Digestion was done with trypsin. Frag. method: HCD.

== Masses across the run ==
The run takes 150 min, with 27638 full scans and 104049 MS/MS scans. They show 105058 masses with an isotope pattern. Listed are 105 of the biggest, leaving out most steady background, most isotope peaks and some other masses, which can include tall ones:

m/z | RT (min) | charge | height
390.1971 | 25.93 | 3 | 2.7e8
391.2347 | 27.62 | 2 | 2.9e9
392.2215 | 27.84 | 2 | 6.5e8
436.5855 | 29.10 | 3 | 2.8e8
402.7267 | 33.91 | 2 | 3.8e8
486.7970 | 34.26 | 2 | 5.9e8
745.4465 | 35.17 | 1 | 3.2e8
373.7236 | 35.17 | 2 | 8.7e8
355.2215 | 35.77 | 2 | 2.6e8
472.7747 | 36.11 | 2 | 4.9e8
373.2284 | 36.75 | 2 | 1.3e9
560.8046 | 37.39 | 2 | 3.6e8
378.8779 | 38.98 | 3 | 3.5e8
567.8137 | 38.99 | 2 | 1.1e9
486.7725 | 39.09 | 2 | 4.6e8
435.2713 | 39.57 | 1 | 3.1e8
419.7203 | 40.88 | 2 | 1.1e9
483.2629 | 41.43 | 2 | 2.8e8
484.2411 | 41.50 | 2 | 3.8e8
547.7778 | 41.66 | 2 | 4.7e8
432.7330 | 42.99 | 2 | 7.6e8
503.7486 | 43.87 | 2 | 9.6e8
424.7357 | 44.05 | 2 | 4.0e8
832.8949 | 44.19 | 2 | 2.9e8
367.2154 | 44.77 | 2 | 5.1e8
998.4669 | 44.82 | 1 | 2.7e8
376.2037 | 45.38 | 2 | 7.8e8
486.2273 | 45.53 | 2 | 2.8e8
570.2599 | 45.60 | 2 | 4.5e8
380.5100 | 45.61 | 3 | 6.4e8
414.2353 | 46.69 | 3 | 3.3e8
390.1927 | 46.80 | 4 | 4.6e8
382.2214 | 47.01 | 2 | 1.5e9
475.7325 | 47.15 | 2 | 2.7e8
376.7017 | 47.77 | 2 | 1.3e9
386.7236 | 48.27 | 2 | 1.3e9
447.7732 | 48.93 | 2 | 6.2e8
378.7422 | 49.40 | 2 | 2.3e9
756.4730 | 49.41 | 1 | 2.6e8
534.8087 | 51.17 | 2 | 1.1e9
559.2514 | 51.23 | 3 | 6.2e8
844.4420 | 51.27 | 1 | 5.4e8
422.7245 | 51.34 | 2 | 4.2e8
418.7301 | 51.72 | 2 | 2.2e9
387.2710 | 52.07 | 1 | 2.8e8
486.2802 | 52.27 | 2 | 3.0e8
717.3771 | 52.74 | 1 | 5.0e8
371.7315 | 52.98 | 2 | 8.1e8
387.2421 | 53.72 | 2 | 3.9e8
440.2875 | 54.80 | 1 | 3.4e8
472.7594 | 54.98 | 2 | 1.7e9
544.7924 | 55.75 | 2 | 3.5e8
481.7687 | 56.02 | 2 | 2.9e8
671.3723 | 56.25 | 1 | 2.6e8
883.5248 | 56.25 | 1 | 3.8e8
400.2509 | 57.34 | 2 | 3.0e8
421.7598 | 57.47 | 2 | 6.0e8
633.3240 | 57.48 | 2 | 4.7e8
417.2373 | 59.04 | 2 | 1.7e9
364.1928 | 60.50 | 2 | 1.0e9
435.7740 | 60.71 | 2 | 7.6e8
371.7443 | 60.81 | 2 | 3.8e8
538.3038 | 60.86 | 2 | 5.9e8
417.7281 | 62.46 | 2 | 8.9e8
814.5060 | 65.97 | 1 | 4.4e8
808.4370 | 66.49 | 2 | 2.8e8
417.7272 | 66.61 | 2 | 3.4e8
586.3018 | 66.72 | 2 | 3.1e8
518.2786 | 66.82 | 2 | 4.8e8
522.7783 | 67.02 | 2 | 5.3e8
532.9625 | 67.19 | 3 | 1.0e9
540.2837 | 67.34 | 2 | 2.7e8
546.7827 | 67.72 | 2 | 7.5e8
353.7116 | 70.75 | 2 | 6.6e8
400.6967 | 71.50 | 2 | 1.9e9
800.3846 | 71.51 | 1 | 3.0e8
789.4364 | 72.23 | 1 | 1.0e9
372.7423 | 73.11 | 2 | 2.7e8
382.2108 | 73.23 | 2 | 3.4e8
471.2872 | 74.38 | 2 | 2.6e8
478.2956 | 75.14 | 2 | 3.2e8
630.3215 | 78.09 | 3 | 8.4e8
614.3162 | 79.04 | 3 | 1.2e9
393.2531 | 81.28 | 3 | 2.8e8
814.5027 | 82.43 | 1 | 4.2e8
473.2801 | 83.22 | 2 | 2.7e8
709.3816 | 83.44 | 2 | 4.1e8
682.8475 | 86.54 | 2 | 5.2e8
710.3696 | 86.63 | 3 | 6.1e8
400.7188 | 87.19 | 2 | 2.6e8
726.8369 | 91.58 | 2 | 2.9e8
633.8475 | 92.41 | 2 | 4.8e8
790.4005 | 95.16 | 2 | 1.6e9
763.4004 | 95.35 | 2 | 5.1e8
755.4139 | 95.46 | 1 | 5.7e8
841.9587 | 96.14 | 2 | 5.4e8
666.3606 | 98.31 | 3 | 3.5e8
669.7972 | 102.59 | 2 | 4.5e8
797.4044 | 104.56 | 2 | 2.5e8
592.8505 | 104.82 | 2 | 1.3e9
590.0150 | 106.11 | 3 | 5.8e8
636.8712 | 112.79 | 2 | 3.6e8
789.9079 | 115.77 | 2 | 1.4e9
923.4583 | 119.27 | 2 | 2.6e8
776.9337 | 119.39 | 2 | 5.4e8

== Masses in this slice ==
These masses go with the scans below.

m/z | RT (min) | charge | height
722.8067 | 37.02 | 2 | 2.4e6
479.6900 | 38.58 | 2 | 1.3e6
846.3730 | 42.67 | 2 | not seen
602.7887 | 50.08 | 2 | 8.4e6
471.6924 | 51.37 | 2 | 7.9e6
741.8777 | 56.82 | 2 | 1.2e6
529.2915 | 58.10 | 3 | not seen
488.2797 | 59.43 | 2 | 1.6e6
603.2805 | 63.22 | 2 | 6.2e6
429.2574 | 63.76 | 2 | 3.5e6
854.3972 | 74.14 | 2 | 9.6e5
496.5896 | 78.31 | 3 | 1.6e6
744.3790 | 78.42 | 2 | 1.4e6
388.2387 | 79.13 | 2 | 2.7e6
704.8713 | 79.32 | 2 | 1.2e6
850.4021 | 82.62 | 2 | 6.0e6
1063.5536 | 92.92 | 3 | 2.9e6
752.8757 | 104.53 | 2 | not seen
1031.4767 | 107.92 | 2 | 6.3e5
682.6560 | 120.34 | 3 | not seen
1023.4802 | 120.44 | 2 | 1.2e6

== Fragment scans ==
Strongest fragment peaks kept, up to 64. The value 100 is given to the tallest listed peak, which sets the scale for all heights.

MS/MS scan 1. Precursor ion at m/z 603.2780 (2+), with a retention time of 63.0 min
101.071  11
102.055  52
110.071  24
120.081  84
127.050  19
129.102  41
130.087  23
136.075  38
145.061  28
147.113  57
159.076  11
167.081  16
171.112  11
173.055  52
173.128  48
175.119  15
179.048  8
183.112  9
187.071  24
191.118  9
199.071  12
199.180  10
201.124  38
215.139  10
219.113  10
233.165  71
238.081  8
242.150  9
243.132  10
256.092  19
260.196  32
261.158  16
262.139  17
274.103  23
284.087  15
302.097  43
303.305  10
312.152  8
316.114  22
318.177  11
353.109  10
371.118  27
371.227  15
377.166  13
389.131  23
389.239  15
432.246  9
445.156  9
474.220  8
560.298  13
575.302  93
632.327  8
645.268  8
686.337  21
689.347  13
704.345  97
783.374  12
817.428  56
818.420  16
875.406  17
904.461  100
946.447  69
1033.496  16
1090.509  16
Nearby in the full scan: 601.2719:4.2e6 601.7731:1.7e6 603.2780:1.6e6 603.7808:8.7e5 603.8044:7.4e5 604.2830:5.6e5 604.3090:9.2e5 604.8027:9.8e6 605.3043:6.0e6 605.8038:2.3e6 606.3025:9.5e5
Sequence: N(deam)GESLEGEEIK
Conf.: confident, 98%
Lower-ranked matches: -
Explained peaks: {"y1": 147.113, "y2": 260.196, "y3": 389.239, "y5": 575.302, "y6": 704.345, "y7": 817.428, "y8": 904.461, "y9": 1033.496, "b2": 173.055, "b3": 302.097, "b4": 389.131, "y1-18": 129.102, "y1-17": 130.087, "y3-18": 371.227, "y6-18": 686.337, "b3-18": 284.087, "b4-18": 371.118, "a2": 145.061, "a3": 274.103, "internal GE-28": 159.076, "internal SL-28": 173.128, "internal SL-18": 183.112, "internal GE": 187.071, "internal SL": 201.124, "internal LE-28": 215.139, "internal LE": 243.132, "internal EGE": 316.114, "internal EGEE": 445.156, "imm(E)": 102.055}

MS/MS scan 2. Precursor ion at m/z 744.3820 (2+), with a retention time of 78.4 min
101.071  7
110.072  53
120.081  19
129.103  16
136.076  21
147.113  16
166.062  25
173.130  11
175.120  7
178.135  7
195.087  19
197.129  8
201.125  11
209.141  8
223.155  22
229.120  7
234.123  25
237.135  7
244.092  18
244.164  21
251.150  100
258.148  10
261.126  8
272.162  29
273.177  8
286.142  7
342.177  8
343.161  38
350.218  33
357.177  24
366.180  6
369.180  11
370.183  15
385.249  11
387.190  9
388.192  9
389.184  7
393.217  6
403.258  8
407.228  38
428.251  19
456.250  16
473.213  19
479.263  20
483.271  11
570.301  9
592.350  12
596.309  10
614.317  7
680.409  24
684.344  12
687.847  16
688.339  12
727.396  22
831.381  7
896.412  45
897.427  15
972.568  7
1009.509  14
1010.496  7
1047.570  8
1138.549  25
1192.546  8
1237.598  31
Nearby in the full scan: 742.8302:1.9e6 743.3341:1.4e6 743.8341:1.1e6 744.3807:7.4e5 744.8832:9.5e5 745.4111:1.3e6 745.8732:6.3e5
Sequence: LHVELPDNYPYK
Conf.: confident, 99%
Lower-ranked matches: -
Explained peaks: {"y1": 147.113, "y3": 407.228, "y4": 570.301, "y5": 684.344, "y7": 896.412, "y8": 1009.509, "y9": 1138.549, "y10": 1237.598, "y11^2": 687.847, "b2": 251.150, "b3": 350.218, "b4": 479.263, "b5": 592.350, "y1-18": 129.103, "a2": 223.155, "internal VE-28": 201.125, "internal HV-28": 209.141, "internal VE": 229.120, "internal HV": 237.135, "internal YP": 261.126, "internal HVE": 366.180, "imm(H)": 110.072, "imm(Y)": 136.076}

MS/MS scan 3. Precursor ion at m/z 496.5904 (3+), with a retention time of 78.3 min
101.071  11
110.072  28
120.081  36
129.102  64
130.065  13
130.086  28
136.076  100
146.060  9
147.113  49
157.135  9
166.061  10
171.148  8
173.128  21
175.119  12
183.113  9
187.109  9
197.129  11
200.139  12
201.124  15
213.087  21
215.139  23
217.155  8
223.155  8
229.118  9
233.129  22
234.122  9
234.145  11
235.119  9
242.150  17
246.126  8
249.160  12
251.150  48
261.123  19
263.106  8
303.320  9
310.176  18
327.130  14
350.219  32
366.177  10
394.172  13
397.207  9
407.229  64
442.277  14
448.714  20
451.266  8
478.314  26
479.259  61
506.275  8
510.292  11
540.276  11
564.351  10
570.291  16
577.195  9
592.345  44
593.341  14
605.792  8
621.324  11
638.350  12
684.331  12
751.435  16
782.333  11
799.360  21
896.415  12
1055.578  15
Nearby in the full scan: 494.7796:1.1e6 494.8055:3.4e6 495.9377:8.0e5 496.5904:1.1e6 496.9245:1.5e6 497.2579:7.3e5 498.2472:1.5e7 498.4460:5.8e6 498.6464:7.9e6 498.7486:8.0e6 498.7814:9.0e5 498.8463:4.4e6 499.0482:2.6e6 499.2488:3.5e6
The same neutral mass as scan 2, at another charge and at about the same time. Recurring here: scan 2's b3, b4, b5, y1, y3, y4, y5 and y7.
Sequence: LHVELPDNYPYK
Conf.: confident, 99%
Lower-ranked matches: -
Explained peaks: {"y1": 147.113, "y2": 310.176, "y3": 407.229, "y4": 570.291, "y5": 684.331, "y6": 799.360, "y7": 896.415, "y7^2": 448.714, "b2": 251.150, "b3": 350.219, "b4": 479.259, "b5": 592.345, "y1-18": 129.102, "y1-17": 130.086, "y6-17": 782.333, "a2": 223.155, "a4": 451.266, "a5": 564.351, "internal VE-28": 201.124, "internal PD": 213.087, "internal VE": 229.118, "internal YP-28": 233.129, "internal YP": 261.123, "internal PDN": 327.130, "internal HVE": 366.177, "imm(H)": 110.072, "imm(Y)": 136.076}

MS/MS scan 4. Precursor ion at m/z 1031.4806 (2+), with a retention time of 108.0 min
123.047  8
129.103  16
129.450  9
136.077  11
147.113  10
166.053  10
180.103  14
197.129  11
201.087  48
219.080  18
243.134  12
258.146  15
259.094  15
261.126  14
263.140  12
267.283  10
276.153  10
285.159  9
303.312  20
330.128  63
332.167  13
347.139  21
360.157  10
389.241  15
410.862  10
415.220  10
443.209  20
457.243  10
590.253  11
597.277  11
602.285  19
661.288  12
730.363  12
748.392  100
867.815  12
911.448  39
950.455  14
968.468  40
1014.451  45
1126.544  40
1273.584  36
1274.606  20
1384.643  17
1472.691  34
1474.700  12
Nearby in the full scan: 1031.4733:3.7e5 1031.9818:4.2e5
Sequence: AEEIM(ox)AQFSQYPFDLEK
Conf.: confident, 99%
Lower-ranked matches: -
Explained peaks: {"y1": 147.113, "y2": 276.153, "y3": 389.241, "y6": 748.392, "y7": 911.448, "y9": 1126.544, "y12": 1472.691, "b2": 201.087, "b3": 330.128, "b4": 443.209, "b5": 590.253, "b6": 661.288, "y1-18": 129.103, "y2-18": 258.146, "y6-18": 730.363, "y11-17": 1384.643, "a4": 415.220, "internal M(ox)A": 219.080, "internal EI": 243.134, "internal EE": 259.094, "internal IM(ox)": 261.126, "internal IM(ox)A": 332.167, "internal M(ox)AQ": 347.139, "internal PFD": 360.157, "internal PFDLE": 602.285, "imm(Y)": 136.077}

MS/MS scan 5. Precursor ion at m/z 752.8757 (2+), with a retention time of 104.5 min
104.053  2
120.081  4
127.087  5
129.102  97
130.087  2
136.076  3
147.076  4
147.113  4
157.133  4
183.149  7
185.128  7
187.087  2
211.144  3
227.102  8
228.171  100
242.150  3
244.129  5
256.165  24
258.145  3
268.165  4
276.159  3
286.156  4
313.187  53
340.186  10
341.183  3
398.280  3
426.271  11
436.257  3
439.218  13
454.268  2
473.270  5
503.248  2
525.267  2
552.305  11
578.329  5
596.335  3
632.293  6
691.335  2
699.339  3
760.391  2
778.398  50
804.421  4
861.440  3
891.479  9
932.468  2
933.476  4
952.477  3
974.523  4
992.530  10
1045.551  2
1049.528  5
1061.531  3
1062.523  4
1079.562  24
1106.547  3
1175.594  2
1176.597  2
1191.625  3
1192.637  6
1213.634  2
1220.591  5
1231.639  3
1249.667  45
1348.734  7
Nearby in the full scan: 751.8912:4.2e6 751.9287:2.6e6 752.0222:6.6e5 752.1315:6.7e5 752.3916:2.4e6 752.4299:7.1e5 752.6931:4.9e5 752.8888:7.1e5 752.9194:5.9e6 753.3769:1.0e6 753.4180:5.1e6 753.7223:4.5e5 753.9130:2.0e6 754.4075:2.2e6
Sequence: ESLLEQ(deam)LDLSNSR
Conf.: unlikely, 30%
Lower-ranked matches: -
Explained peaks: {"y6": 691.335, "y7": 804.421, "y8": 933.476, "y9": 1062.523, "y10": 1175.594, "y10 13C": 1176.597}

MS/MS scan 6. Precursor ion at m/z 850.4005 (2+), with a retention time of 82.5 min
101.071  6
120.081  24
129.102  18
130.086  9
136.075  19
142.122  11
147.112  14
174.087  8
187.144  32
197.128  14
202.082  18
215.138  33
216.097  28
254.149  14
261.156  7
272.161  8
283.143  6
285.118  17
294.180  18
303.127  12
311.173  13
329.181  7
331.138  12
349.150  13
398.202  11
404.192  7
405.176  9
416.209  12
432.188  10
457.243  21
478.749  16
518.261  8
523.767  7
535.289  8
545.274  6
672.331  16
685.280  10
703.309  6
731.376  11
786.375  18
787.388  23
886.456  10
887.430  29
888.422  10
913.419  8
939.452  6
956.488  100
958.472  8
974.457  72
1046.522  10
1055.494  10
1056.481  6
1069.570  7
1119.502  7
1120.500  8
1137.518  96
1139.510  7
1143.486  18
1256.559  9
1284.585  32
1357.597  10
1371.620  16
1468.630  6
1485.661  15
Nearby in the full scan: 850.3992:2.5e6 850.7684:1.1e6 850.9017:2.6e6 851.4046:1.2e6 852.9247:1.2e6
Sequence: ITNSFYSTNSQYFK
Conf.: confident, 99%
Lower-ranked matches: -
Explained peaks: {"y1": 147.112, "y2": 294.180, "y3": 457.243, "y5": 672.331, "y6": 786.375, "y7": 887.430, "y8": 974.457, "y9": 1137.518, "y10": 1284.585, "y11": 1371.620, "y12": 1485.661, "b2": 215.138, "b3": 329.181, "b4": 416.209, "y1-18": 129.102, "y1-17": 130.086, "y9-18": 1119.502, "y9-17": 1120.500, "y12-17": 1468.630, "b2-18": 197.128, "b3-18": 311.173, "b4-18": 398.202, "b5-18": 545.274, "a2": 187.144, "internal NS-28": 174.087, "internal NS": 202.082, "internal TN": 216.097, "internal TNS-18": 285.118, "internal TNS": 303.127, "internal NSF-18": 331.138, "internal NSF": 349.150, "imm(Q)": 101.071, "imm(F)": 120.081, "imm(Y)": 136.075}

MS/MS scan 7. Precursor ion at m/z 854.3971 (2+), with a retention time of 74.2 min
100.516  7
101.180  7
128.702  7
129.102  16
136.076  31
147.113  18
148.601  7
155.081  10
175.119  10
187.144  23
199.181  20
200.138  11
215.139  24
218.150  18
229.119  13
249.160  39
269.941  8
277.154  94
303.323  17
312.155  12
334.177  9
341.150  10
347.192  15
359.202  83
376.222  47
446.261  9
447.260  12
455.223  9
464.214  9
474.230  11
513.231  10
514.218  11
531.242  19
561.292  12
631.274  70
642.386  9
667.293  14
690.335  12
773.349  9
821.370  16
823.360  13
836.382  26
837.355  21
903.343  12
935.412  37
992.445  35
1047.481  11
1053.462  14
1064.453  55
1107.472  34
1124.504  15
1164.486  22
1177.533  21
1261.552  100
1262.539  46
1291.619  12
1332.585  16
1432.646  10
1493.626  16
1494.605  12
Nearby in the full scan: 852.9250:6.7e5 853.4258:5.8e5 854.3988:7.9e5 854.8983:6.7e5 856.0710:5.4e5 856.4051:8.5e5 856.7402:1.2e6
Sequence: ITDSNLENMEDVEAK
Conf.: probable, 90%
Lower-ranked matches: -
Explained peaks: {"y1": 147.113, "y2": 218.150, "y3": 347.192, "y4": 446.261, "y5": 561.292, "y6": 690.335, "y7": 821.370, "y8": 935.412, "y9": 1064.453, "y10": 1177.533, "y13": 1493.626, "b2": 215.139, "b5": 531.242, "y1-18": 129.102, "y2-18": 200.138, "b3-18": 312.155, "b5-18": 513.231, "b5-17": 514.218, "a2": 187.144}

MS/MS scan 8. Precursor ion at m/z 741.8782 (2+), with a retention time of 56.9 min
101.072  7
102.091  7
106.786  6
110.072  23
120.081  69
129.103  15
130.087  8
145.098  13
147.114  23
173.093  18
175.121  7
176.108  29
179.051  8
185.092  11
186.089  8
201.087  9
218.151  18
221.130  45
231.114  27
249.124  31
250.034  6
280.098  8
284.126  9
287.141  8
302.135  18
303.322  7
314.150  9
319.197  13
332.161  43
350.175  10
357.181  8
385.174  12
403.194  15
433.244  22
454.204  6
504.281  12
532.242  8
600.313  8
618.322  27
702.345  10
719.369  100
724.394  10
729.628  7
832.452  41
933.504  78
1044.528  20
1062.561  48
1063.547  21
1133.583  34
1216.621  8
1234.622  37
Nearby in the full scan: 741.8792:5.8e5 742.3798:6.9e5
Sequence: FTTAETITNANTAK
Conf.: confident, 99%
Lower-ranked matches: -
Explained peaks: {"y1": 147.114, "y2": 218.151, "y3": 319.197, "y4": 433.244, "y5": 504.281, "y6": 618.322, "y7": 719.369, "y8": 832.452, "y9": 933.504, "y10": 1062.561, "y11": 1133.583, "y12": 1234.622, "b2": 249.124, "b3": 350.175, "y1-18": 129.103, "y1-17": 130.087, "y6-18": 600.313, "y7-17": 702.345, "y10-18": 1044.528, "y12-18": 1216.621, "b2-18": 231.114, "b3-18": 332.161, "b4-18": 403.194, "b5-18": 532.242, "a2": 221.130, "internal TA-28": 145.098, "internal TA": 173.093, "internal NA": 186.089, "internal AE": 201.087, "internal TAE-18": 284.126, "internal TAE": 302.135, "imm(F)": 120.081}

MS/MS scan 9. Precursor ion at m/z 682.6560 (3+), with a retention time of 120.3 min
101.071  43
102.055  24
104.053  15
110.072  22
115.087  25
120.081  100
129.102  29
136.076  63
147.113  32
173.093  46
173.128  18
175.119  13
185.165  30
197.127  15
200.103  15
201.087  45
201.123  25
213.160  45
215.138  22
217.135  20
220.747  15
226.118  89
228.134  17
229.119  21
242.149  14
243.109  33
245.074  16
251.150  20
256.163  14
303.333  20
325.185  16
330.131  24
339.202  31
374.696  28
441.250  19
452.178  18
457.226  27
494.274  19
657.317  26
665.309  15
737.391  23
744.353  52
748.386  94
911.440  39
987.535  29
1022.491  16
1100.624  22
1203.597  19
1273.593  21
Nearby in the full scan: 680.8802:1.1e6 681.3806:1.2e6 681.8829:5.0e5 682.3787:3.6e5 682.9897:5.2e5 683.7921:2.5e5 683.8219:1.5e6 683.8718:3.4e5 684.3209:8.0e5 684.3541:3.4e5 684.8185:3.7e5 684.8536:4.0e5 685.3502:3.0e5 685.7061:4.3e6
Against scan 4, the neutral mass is about 16.00 Da lighter. Recurring here: scan 4's b2, b3, y1, y6 and y7.
Sequence: AEEIMAQFSQYPFDLEK
Conf.: probable, 90%
Lower-ranked matches: -
Explained peaks: {"y1": 147.113, "y6": 748.386, "y6^2": 374.696, "y7": 911.440, "y10": 1273.593, "b2": 201.087, "b3": 330.131, "y1-18": 129.102, "y8-17": 1022.491, "a2": 173.093, "imm(Q)": 101.071, "imm(E)": 102.055, "imm(M)": 104.053, "imm(F)": 120.081, "imm(Y)": 136.076}

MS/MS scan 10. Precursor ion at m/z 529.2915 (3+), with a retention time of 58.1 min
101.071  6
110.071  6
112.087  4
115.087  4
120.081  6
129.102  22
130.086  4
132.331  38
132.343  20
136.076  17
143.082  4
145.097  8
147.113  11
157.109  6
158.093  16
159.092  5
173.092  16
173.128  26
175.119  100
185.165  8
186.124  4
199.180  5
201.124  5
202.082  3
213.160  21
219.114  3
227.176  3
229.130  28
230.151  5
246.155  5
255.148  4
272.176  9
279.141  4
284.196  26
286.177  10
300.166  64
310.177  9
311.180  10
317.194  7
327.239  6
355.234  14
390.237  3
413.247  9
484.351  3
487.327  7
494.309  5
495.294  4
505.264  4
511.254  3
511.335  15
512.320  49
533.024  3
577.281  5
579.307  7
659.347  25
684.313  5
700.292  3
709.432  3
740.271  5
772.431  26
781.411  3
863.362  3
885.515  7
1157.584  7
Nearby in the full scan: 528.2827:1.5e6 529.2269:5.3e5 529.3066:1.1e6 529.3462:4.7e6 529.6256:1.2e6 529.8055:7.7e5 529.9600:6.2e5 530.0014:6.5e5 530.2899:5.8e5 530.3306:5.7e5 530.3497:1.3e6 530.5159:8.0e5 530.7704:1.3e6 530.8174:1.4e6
Sequence: AALRVHHTRMHTR
Conf.: unlikely, 30%
Lower-ranked matches: -
Explained peaks: {"y1": 175.119, "b2": 143.082, "b5": 511.335, "y1-18": 157.109, "y1-17": 158.093, "y9-17": 1157.584, "b5-17": 494.309, "a2": 115.087, "imm(H)": 110.071, "imm(R-17)": 112.087}

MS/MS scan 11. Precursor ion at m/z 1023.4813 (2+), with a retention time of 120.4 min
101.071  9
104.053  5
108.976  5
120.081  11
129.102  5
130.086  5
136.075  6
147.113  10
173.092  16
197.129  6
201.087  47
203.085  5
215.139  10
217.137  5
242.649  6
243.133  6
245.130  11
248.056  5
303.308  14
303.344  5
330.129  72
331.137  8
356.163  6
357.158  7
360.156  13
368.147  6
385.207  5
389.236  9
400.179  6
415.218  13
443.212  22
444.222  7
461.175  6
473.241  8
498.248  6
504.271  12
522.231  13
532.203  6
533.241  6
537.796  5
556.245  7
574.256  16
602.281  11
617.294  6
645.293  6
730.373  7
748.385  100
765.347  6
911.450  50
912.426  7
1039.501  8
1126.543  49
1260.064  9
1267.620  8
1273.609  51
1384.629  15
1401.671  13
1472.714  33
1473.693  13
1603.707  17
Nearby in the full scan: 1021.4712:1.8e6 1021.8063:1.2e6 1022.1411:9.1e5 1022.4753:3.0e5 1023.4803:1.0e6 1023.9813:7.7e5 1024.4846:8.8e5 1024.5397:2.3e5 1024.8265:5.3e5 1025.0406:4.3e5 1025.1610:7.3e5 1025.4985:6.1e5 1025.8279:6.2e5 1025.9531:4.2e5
The same neutral mass as scan 9, in a different charge state and at about the same time. Shared peaks include that scan's b2, b3, y1, y6, y7 and y10.
Sequence: AEEIMAQFSQYPFDLEK
Conf.: confident, 99%
Lower-ranked matches: -
Explained peaks: {"y1": 147.113, "y3": 389.236, "y4": 504.271, "y6": 748.385, "y7": 911.450, "y8": 1039.501, "y9": 1126.543, "y10": 1273.609, "y11": 1401.671, "y12": 1472.714, "b2": 201.087, "b3": 330.129, "b4": 443.212, "b5": 574.256, "b6": 645.293, "y1-18": 129.102, "y1-17": 130.086, "y6-18": 730.373, "y11-17": 1384.629, "b5-18": 556.245, "a2": 173.092, "a4": 415.218, "a6": 617.294, "internal MA": 203.085, "internal EI-28": 215.139, "internal IM-28": 217.137, "internal EI": 243.133, "internal IM": 245.130, "internal PFD": 360.156, "internal PFDL": 473.241, "internal PFDLE": 602.281, "imm(Q)": 101.071, "imm(M)": 104.053, "imm(F)": 120.081, "imm(Y)": 136.075}

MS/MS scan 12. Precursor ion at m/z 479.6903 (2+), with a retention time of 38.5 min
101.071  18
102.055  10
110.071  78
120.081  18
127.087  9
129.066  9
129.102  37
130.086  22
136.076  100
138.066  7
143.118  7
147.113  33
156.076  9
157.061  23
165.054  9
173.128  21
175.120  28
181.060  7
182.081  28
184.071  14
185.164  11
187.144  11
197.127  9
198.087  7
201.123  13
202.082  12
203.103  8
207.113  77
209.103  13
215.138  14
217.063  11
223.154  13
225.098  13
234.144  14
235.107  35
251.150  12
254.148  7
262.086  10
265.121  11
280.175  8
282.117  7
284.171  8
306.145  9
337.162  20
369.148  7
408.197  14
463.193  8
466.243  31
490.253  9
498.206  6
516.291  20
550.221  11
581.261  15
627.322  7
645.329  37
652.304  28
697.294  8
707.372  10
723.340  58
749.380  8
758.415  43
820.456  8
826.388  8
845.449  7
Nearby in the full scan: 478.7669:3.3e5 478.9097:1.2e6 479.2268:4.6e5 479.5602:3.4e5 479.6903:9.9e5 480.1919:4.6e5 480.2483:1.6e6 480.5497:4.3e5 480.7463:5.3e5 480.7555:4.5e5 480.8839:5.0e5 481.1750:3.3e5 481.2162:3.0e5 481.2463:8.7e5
Sequence: M(ox)NFSHGSY
Conf.: likely, 65%
Lower-ranked matches: -
Explained peaks: {"y1": 182.081, "y4": 463.193, "y5": 550.221, "y6": 697.294, "b2": 262.086, "b2-64": 198.087, "internal SHG": 282.117, "imm(H)": 110.071, "imm(F)": 120.081, "imm(Y)": 136.076}

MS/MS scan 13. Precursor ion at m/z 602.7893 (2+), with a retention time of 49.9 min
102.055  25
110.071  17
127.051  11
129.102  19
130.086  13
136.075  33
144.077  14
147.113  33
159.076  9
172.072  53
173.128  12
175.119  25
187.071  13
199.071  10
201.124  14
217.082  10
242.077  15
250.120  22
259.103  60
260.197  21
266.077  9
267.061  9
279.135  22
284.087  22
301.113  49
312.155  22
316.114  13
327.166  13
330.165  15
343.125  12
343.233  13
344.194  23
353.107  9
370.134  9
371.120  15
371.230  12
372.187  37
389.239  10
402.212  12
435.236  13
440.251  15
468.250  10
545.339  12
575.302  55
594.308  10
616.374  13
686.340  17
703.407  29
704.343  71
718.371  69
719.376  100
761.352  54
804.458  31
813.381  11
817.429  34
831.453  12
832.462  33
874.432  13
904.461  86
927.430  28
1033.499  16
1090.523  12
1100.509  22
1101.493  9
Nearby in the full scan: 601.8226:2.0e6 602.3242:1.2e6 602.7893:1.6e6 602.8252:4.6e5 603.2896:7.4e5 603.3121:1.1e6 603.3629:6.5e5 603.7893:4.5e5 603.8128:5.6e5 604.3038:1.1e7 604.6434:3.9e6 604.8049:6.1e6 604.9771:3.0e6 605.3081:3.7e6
Compared with scan 1, the neutral mass is about 0.98 Da lighter. The peaks in common include scan 1's y1, y2, y3, y5, y6, y7, y8 and y9. Moved by the same mass: that scan's b2 to 172.072, b3 to 301.113.
Sequence: NGESLEGEEIK
Conf.: confident, 99%
Lower-ranked matches: -
Explained peaks: {"y1": 147.113, "y2": 260.197, "y3": 389.239, "y5": 575.302, "y6": 704.343, "y7": 817.429, "y8": 904.461, "y9": 1033.499, "y10": 1090.523, "b2": 172.072, "b3": 301.113, "y1-18": 129.102, "y1-17": 130.086, "y3-18": 371.230, "y6-18": 686.340, "b3-17": 284.087, "b4-18": 370.134, "b4-17": 371.120, "a2": 144.077, "internal ESL-18": 312.155, "internal EGE": 316.114, "internal ESL": 330.165, "imm(E)": 102.055}

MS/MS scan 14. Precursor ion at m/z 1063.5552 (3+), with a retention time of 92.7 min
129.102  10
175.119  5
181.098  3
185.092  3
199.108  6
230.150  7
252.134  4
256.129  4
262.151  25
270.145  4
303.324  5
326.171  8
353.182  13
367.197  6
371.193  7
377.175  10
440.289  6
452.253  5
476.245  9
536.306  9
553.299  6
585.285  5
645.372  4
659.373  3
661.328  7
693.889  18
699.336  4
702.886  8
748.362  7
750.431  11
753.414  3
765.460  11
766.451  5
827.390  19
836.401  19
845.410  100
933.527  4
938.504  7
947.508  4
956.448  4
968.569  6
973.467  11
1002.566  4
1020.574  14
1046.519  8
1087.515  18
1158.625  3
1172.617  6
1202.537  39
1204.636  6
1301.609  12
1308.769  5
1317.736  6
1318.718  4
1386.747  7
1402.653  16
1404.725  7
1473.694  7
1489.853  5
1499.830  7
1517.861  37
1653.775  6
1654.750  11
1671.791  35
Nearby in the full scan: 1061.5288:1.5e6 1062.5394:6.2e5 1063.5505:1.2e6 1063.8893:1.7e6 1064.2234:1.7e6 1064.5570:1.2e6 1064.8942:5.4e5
Sequence: TKPLPVEPASPSISLPTATVDNQPSGQVDSR
Conf.: confident, 99%
Lower-ranked matches: -
Explained peaks: {"y1": 175.119, "y2": 262.151, "y3": 377.175, "y4": 476.245, "y6": 661.328, "y7": 748.362, "y8": 845.410, "y9": 973.467, "y10": 1087.515, "y11": 1202.537, "y12": 1301.609, "y13": 1402.653, "y14": 1473.694, "y16": 1671.791, "y16^2": 836.401, "b2": 230.150, "b4": 440.289, "b7": 765.460, "b9": 933.527, "b10": 1020.574, "b13": 1317.736, "b13^2": 659.373, "b14^2": 702.886, "b15": 1517.861, "b23^2": 1172.617, "y8-18": 827.390, "y9-17": 956.448, "y16-18": 1653.775, "y16-17": 1654.750, "b10-18": 1002.566, "b14-18": 1386.747, "b14-18^2": 693.889, "b15-18": 1499.830, "b15-18^2": 750.431, "a15": 1489.853, "internal PT-18": 181.098, "internal SP": 185.092, "internal PT": 199.108, "internal PTA-18": 252.134, "internal PAS": 256.129, "internal PTA": 270.145, "internal PVE": 326.171, "internal PASP": 353.182, "internal PTAT": 371.193, "internal PLPVE": 536.306, "internal PASPSI": 553.299, "internal PTATVD": 585.285}

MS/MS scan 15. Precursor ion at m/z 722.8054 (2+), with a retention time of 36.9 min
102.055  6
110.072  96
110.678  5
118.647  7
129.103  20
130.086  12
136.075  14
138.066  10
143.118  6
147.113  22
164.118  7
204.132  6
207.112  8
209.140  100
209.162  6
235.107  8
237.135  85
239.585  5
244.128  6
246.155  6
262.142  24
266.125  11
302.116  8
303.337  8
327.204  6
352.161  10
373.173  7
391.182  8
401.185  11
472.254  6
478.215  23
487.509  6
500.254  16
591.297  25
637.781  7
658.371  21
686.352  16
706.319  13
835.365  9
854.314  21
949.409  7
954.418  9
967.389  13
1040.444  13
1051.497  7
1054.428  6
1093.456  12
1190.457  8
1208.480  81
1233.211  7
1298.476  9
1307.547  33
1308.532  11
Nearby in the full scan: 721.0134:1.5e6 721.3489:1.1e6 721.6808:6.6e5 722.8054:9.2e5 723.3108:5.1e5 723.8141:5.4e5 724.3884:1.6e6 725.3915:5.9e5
Sequence: HVDEEEDLSEDK
Conf.: confident, 99%
Lower-ranked matches: -
Explained peaks: {"y1": 147.113, "y2": 262.142, "y3": 391.182, "y4": 478.215, "y5": 591.297, "y6": 706.319, "y7": 835.365, "y9": 1093.456, "y10": 1208.480, "y11": 1307.547, "b2": 237.135, "b3": 352.161, "b7": 854.314, "b8": 967.389, "b9": 1054.428, "y1-18": 129.103, "y1-17": 130.086, "y2-18": 244.128, "y3-18": 373.173, "y10-18": 1190.457, "a2": 209.140, "imm(E)": 102.055, "imm(H)": 110.072}

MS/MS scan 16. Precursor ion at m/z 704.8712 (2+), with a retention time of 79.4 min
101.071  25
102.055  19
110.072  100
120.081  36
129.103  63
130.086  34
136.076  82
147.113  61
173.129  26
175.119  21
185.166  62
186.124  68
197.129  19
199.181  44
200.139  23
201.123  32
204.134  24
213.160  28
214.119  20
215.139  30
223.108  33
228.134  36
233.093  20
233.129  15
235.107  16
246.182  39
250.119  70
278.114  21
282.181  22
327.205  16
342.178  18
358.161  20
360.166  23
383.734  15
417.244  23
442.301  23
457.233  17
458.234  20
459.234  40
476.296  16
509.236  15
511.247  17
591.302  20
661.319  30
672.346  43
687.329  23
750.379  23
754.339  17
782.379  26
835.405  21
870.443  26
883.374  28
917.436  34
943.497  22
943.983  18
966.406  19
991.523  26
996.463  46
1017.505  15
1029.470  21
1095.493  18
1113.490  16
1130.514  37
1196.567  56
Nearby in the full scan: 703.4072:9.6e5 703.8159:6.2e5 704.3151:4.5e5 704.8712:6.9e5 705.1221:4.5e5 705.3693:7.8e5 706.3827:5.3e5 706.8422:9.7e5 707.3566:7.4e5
Sequence: VISILENENYSK
Conf.: probable, 95%
Lower-ranked matches: -
Explained peaks: {"y1": 147.113, "y4": 511.247, "y6": 754.339, "y7": 883.374, "y8": 996.463, "y10": 1196.567, "b2": 213.160, "y1-18": 129.103, "y1-17": 130.086, "b3-18": 282.181, "a2": 185.166, "imm(E)": 102.055, "imm(Y)": 136.076}

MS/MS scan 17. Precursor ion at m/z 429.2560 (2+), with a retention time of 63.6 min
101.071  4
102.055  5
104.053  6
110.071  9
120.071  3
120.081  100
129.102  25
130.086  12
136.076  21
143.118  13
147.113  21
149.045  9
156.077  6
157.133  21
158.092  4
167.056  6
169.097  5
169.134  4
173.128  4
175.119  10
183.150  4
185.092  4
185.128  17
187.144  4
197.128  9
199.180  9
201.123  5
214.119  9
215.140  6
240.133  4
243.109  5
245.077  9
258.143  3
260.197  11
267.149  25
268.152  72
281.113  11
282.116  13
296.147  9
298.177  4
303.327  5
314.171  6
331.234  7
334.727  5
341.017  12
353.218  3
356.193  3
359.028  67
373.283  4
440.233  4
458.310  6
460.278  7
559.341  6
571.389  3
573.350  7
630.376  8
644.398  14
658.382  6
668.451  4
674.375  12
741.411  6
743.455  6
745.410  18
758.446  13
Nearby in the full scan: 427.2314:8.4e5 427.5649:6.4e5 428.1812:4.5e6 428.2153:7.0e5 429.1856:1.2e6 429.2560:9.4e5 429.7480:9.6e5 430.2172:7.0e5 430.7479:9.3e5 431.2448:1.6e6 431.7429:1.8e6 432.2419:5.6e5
Sequence: VNALEALK
Conf.: confident, 99%
Lower-ranked matches: -
Explained peaks: {"y1": 147.113, "y2": 260.197, "y3": 331.234, "y4": 460.278, "y6": 644.398, "y7": 758.446, "b2": 214.119, "y1-18": 129.102, "y1-17": 130.086, "y7-17": 741.411, "b3-18": 267.149, "imm(E)": 102.055}

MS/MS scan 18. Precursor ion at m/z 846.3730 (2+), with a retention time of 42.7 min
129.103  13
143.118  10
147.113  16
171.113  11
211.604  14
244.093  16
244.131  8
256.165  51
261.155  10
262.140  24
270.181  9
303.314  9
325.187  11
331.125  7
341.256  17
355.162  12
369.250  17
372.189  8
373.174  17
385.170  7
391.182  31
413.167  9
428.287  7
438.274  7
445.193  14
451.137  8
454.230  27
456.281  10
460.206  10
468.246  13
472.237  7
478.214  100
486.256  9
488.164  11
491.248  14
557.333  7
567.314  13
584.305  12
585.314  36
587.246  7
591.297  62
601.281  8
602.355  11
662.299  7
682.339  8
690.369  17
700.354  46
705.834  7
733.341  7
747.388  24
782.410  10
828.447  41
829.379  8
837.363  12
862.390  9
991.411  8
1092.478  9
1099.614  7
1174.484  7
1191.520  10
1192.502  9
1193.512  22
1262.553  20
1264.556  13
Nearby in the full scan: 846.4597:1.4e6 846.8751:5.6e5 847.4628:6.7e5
Sequence: QDSVANNEEDVTENK
Conf.: confident, 99%
Lower-ranked matches: -
Explained peaks: {"y1": 147.113, "y2": 261.155, "y4": 491.248, "y10": 1191.520, "y11": 1262.553, "b2": 244.093, "b3": 331.125, "y1-18": 129.103, "y2-17": 244.131, "y3-18": 372.189, "y3-17": 373.174, "y10-17": 1174.484, "b4-17": 413.167, "p-18^2": 837.363}

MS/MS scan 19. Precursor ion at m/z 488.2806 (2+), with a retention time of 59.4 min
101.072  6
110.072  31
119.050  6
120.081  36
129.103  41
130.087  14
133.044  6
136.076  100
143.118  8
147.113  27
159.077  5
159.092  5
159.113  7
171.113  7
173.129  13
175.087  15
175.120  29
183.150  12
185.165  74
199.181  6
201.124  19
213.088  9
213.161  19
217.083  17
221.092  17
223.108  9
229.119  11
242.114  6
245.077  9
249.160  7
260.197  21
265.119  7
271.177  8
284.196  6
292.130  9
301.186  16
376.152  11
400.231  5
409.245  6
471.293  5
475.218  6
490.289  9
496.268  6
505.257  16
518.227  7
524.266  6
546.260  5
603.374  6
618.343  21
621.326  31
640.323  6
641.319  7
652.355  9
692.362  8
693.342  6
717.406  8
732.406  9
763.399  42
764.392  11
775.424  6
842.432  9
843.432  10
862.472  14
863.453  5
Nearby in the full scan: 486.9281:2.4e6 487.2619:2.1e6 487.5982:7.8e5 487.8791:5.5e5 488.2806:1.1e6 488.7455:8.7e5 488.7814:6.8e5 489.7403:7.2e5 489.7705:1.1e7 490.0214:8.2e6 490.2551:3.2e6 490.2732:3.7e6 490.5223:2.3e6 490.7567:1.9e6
Sequence: IVAAPDYVK
Conf.: confident, 99%
Lower-ranked matches: -
Explained peaks: {"y1": 147.113, "y3": 409.245, "y5": 621.326, "y6": 692.362, "y7": 763.399, "y8": 862.472, "b2": 213.161, "b3": 284.196, "y1-18": 129.103, "y1-17": 130.087, "a2": 185.165, "internal PDY": 376.152, "internal PDYV": 475.218, "imm(Y)": 136.076}

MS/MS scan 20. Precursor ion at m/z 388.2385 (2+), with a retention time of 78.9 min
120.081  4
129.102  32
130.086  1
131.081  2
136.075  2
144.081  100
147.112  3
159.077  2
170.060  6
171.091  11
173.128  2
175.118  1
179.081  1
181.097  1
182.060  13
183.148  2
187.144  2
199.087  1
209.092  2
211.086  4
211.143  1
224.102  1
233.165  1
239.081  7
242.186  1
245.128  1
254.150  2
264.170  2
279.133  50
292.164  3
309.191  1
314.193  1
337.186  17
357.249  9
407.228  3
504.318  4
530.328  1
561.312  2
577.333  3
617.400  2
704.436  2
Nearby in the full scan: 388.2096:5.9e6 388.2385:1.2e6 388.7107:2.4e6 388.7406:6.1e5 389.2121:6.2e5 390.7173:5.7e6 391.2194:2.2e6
Sequence: ASLFPLK
Conf.: probable, 90%
Lower-ranked matches: -
Explained peaks: {"y1": 147.112, "y3": 357.249, "y4": 504.318, "y5": 617.400, "y6": 704.436, "b2": 159.077, "y1-18": 129.102, "y1-17": 130.086, "y2-18": 242.186, "b3-18": 254.150, "a2": 131.081, "imm(F)": 120.081}

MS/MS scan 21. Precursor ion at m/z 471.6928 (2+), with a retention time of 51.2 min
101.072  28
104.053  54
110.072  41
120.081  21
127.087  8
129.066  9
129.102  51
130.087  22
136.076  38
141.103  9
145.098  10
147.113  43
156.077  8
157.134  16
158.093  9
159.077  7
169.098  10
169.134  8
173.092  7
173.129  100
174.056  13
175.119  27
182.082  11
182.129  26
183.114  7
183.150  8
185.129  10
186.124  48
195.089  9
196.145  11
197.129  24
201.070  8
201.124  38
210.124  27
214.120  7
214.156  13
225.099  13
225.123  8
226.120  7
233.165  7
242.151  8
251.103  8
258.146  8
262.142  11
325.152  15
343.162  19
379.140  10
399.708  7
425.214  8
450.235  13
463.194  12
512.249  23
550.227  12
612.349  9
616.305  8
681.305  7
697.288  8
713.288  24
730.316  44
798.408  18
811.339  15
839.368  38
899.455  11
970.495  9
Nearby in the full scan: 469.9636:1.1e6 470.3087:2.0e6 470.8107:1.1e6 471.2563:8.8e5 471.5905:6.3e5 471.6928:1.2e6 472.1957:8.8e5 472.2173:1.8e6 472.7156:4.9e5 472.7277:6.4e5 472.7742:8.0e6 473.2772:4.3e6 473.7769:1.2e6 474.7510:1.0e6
Sequence: MNFSHGSY
Conf.: probable, 85%
Lower-ranked matches: -
Explained peaks: {"y1": 182.082, "y4": 463.194, "y5": 550.227, "y6": 697.288, "y7": 811.339, "y2-18": 251.103, "imm(M)": 104.053, "imm(H)": 110.072, "imm(F)": 120.081, "imm(Y)": 136.076}

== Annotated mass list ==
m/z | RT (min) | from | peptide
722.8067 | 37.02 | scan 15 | HVDEEEDLSEDK
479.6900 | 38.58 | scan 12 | M(ox)NFSHGSY (uncertain)
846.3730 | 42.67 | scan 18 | QDSVANNEEDVTENK
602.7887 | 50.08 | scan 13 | NGESLEGEEIK
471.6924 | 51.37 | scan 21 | MNFSHGSY
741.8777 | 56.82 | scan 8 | FTTAETITNANTAK
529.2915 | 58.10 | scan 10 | AALRVHHTRMHTR (only a guess)
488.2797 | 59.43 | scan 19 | IVAAPDYVK
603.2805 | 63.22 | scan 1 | N(deam)GESLEGEEIK
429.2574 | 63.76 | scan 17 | VNALEALK
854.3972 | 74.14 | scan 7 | ITDSNLENMEDVEAK
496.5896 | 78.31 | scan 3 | LHVELPDNYPYK
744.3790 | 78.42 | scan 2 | LHVELPDNYPYK
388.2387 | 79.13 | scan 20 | ASLFPLK
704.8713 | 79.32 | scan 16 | VISILENENYSK
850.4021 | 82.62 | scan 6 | ITNSFYSTNSQYFK
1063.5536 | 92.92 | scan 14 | TKPLPVEPASPSISLPTATVDNQPSGQVDSR
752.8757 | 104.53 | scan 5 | ESLLEQ(deam)LDLSNSR (only a guess)
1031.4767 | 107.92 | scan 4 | AEEIM(ox)AQFSQYPFDLEK
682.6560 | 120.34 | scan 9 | AEEIMAQFSQYPFDLEK
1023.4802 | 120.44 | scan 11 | AEEIMAQFSQYPFDLEK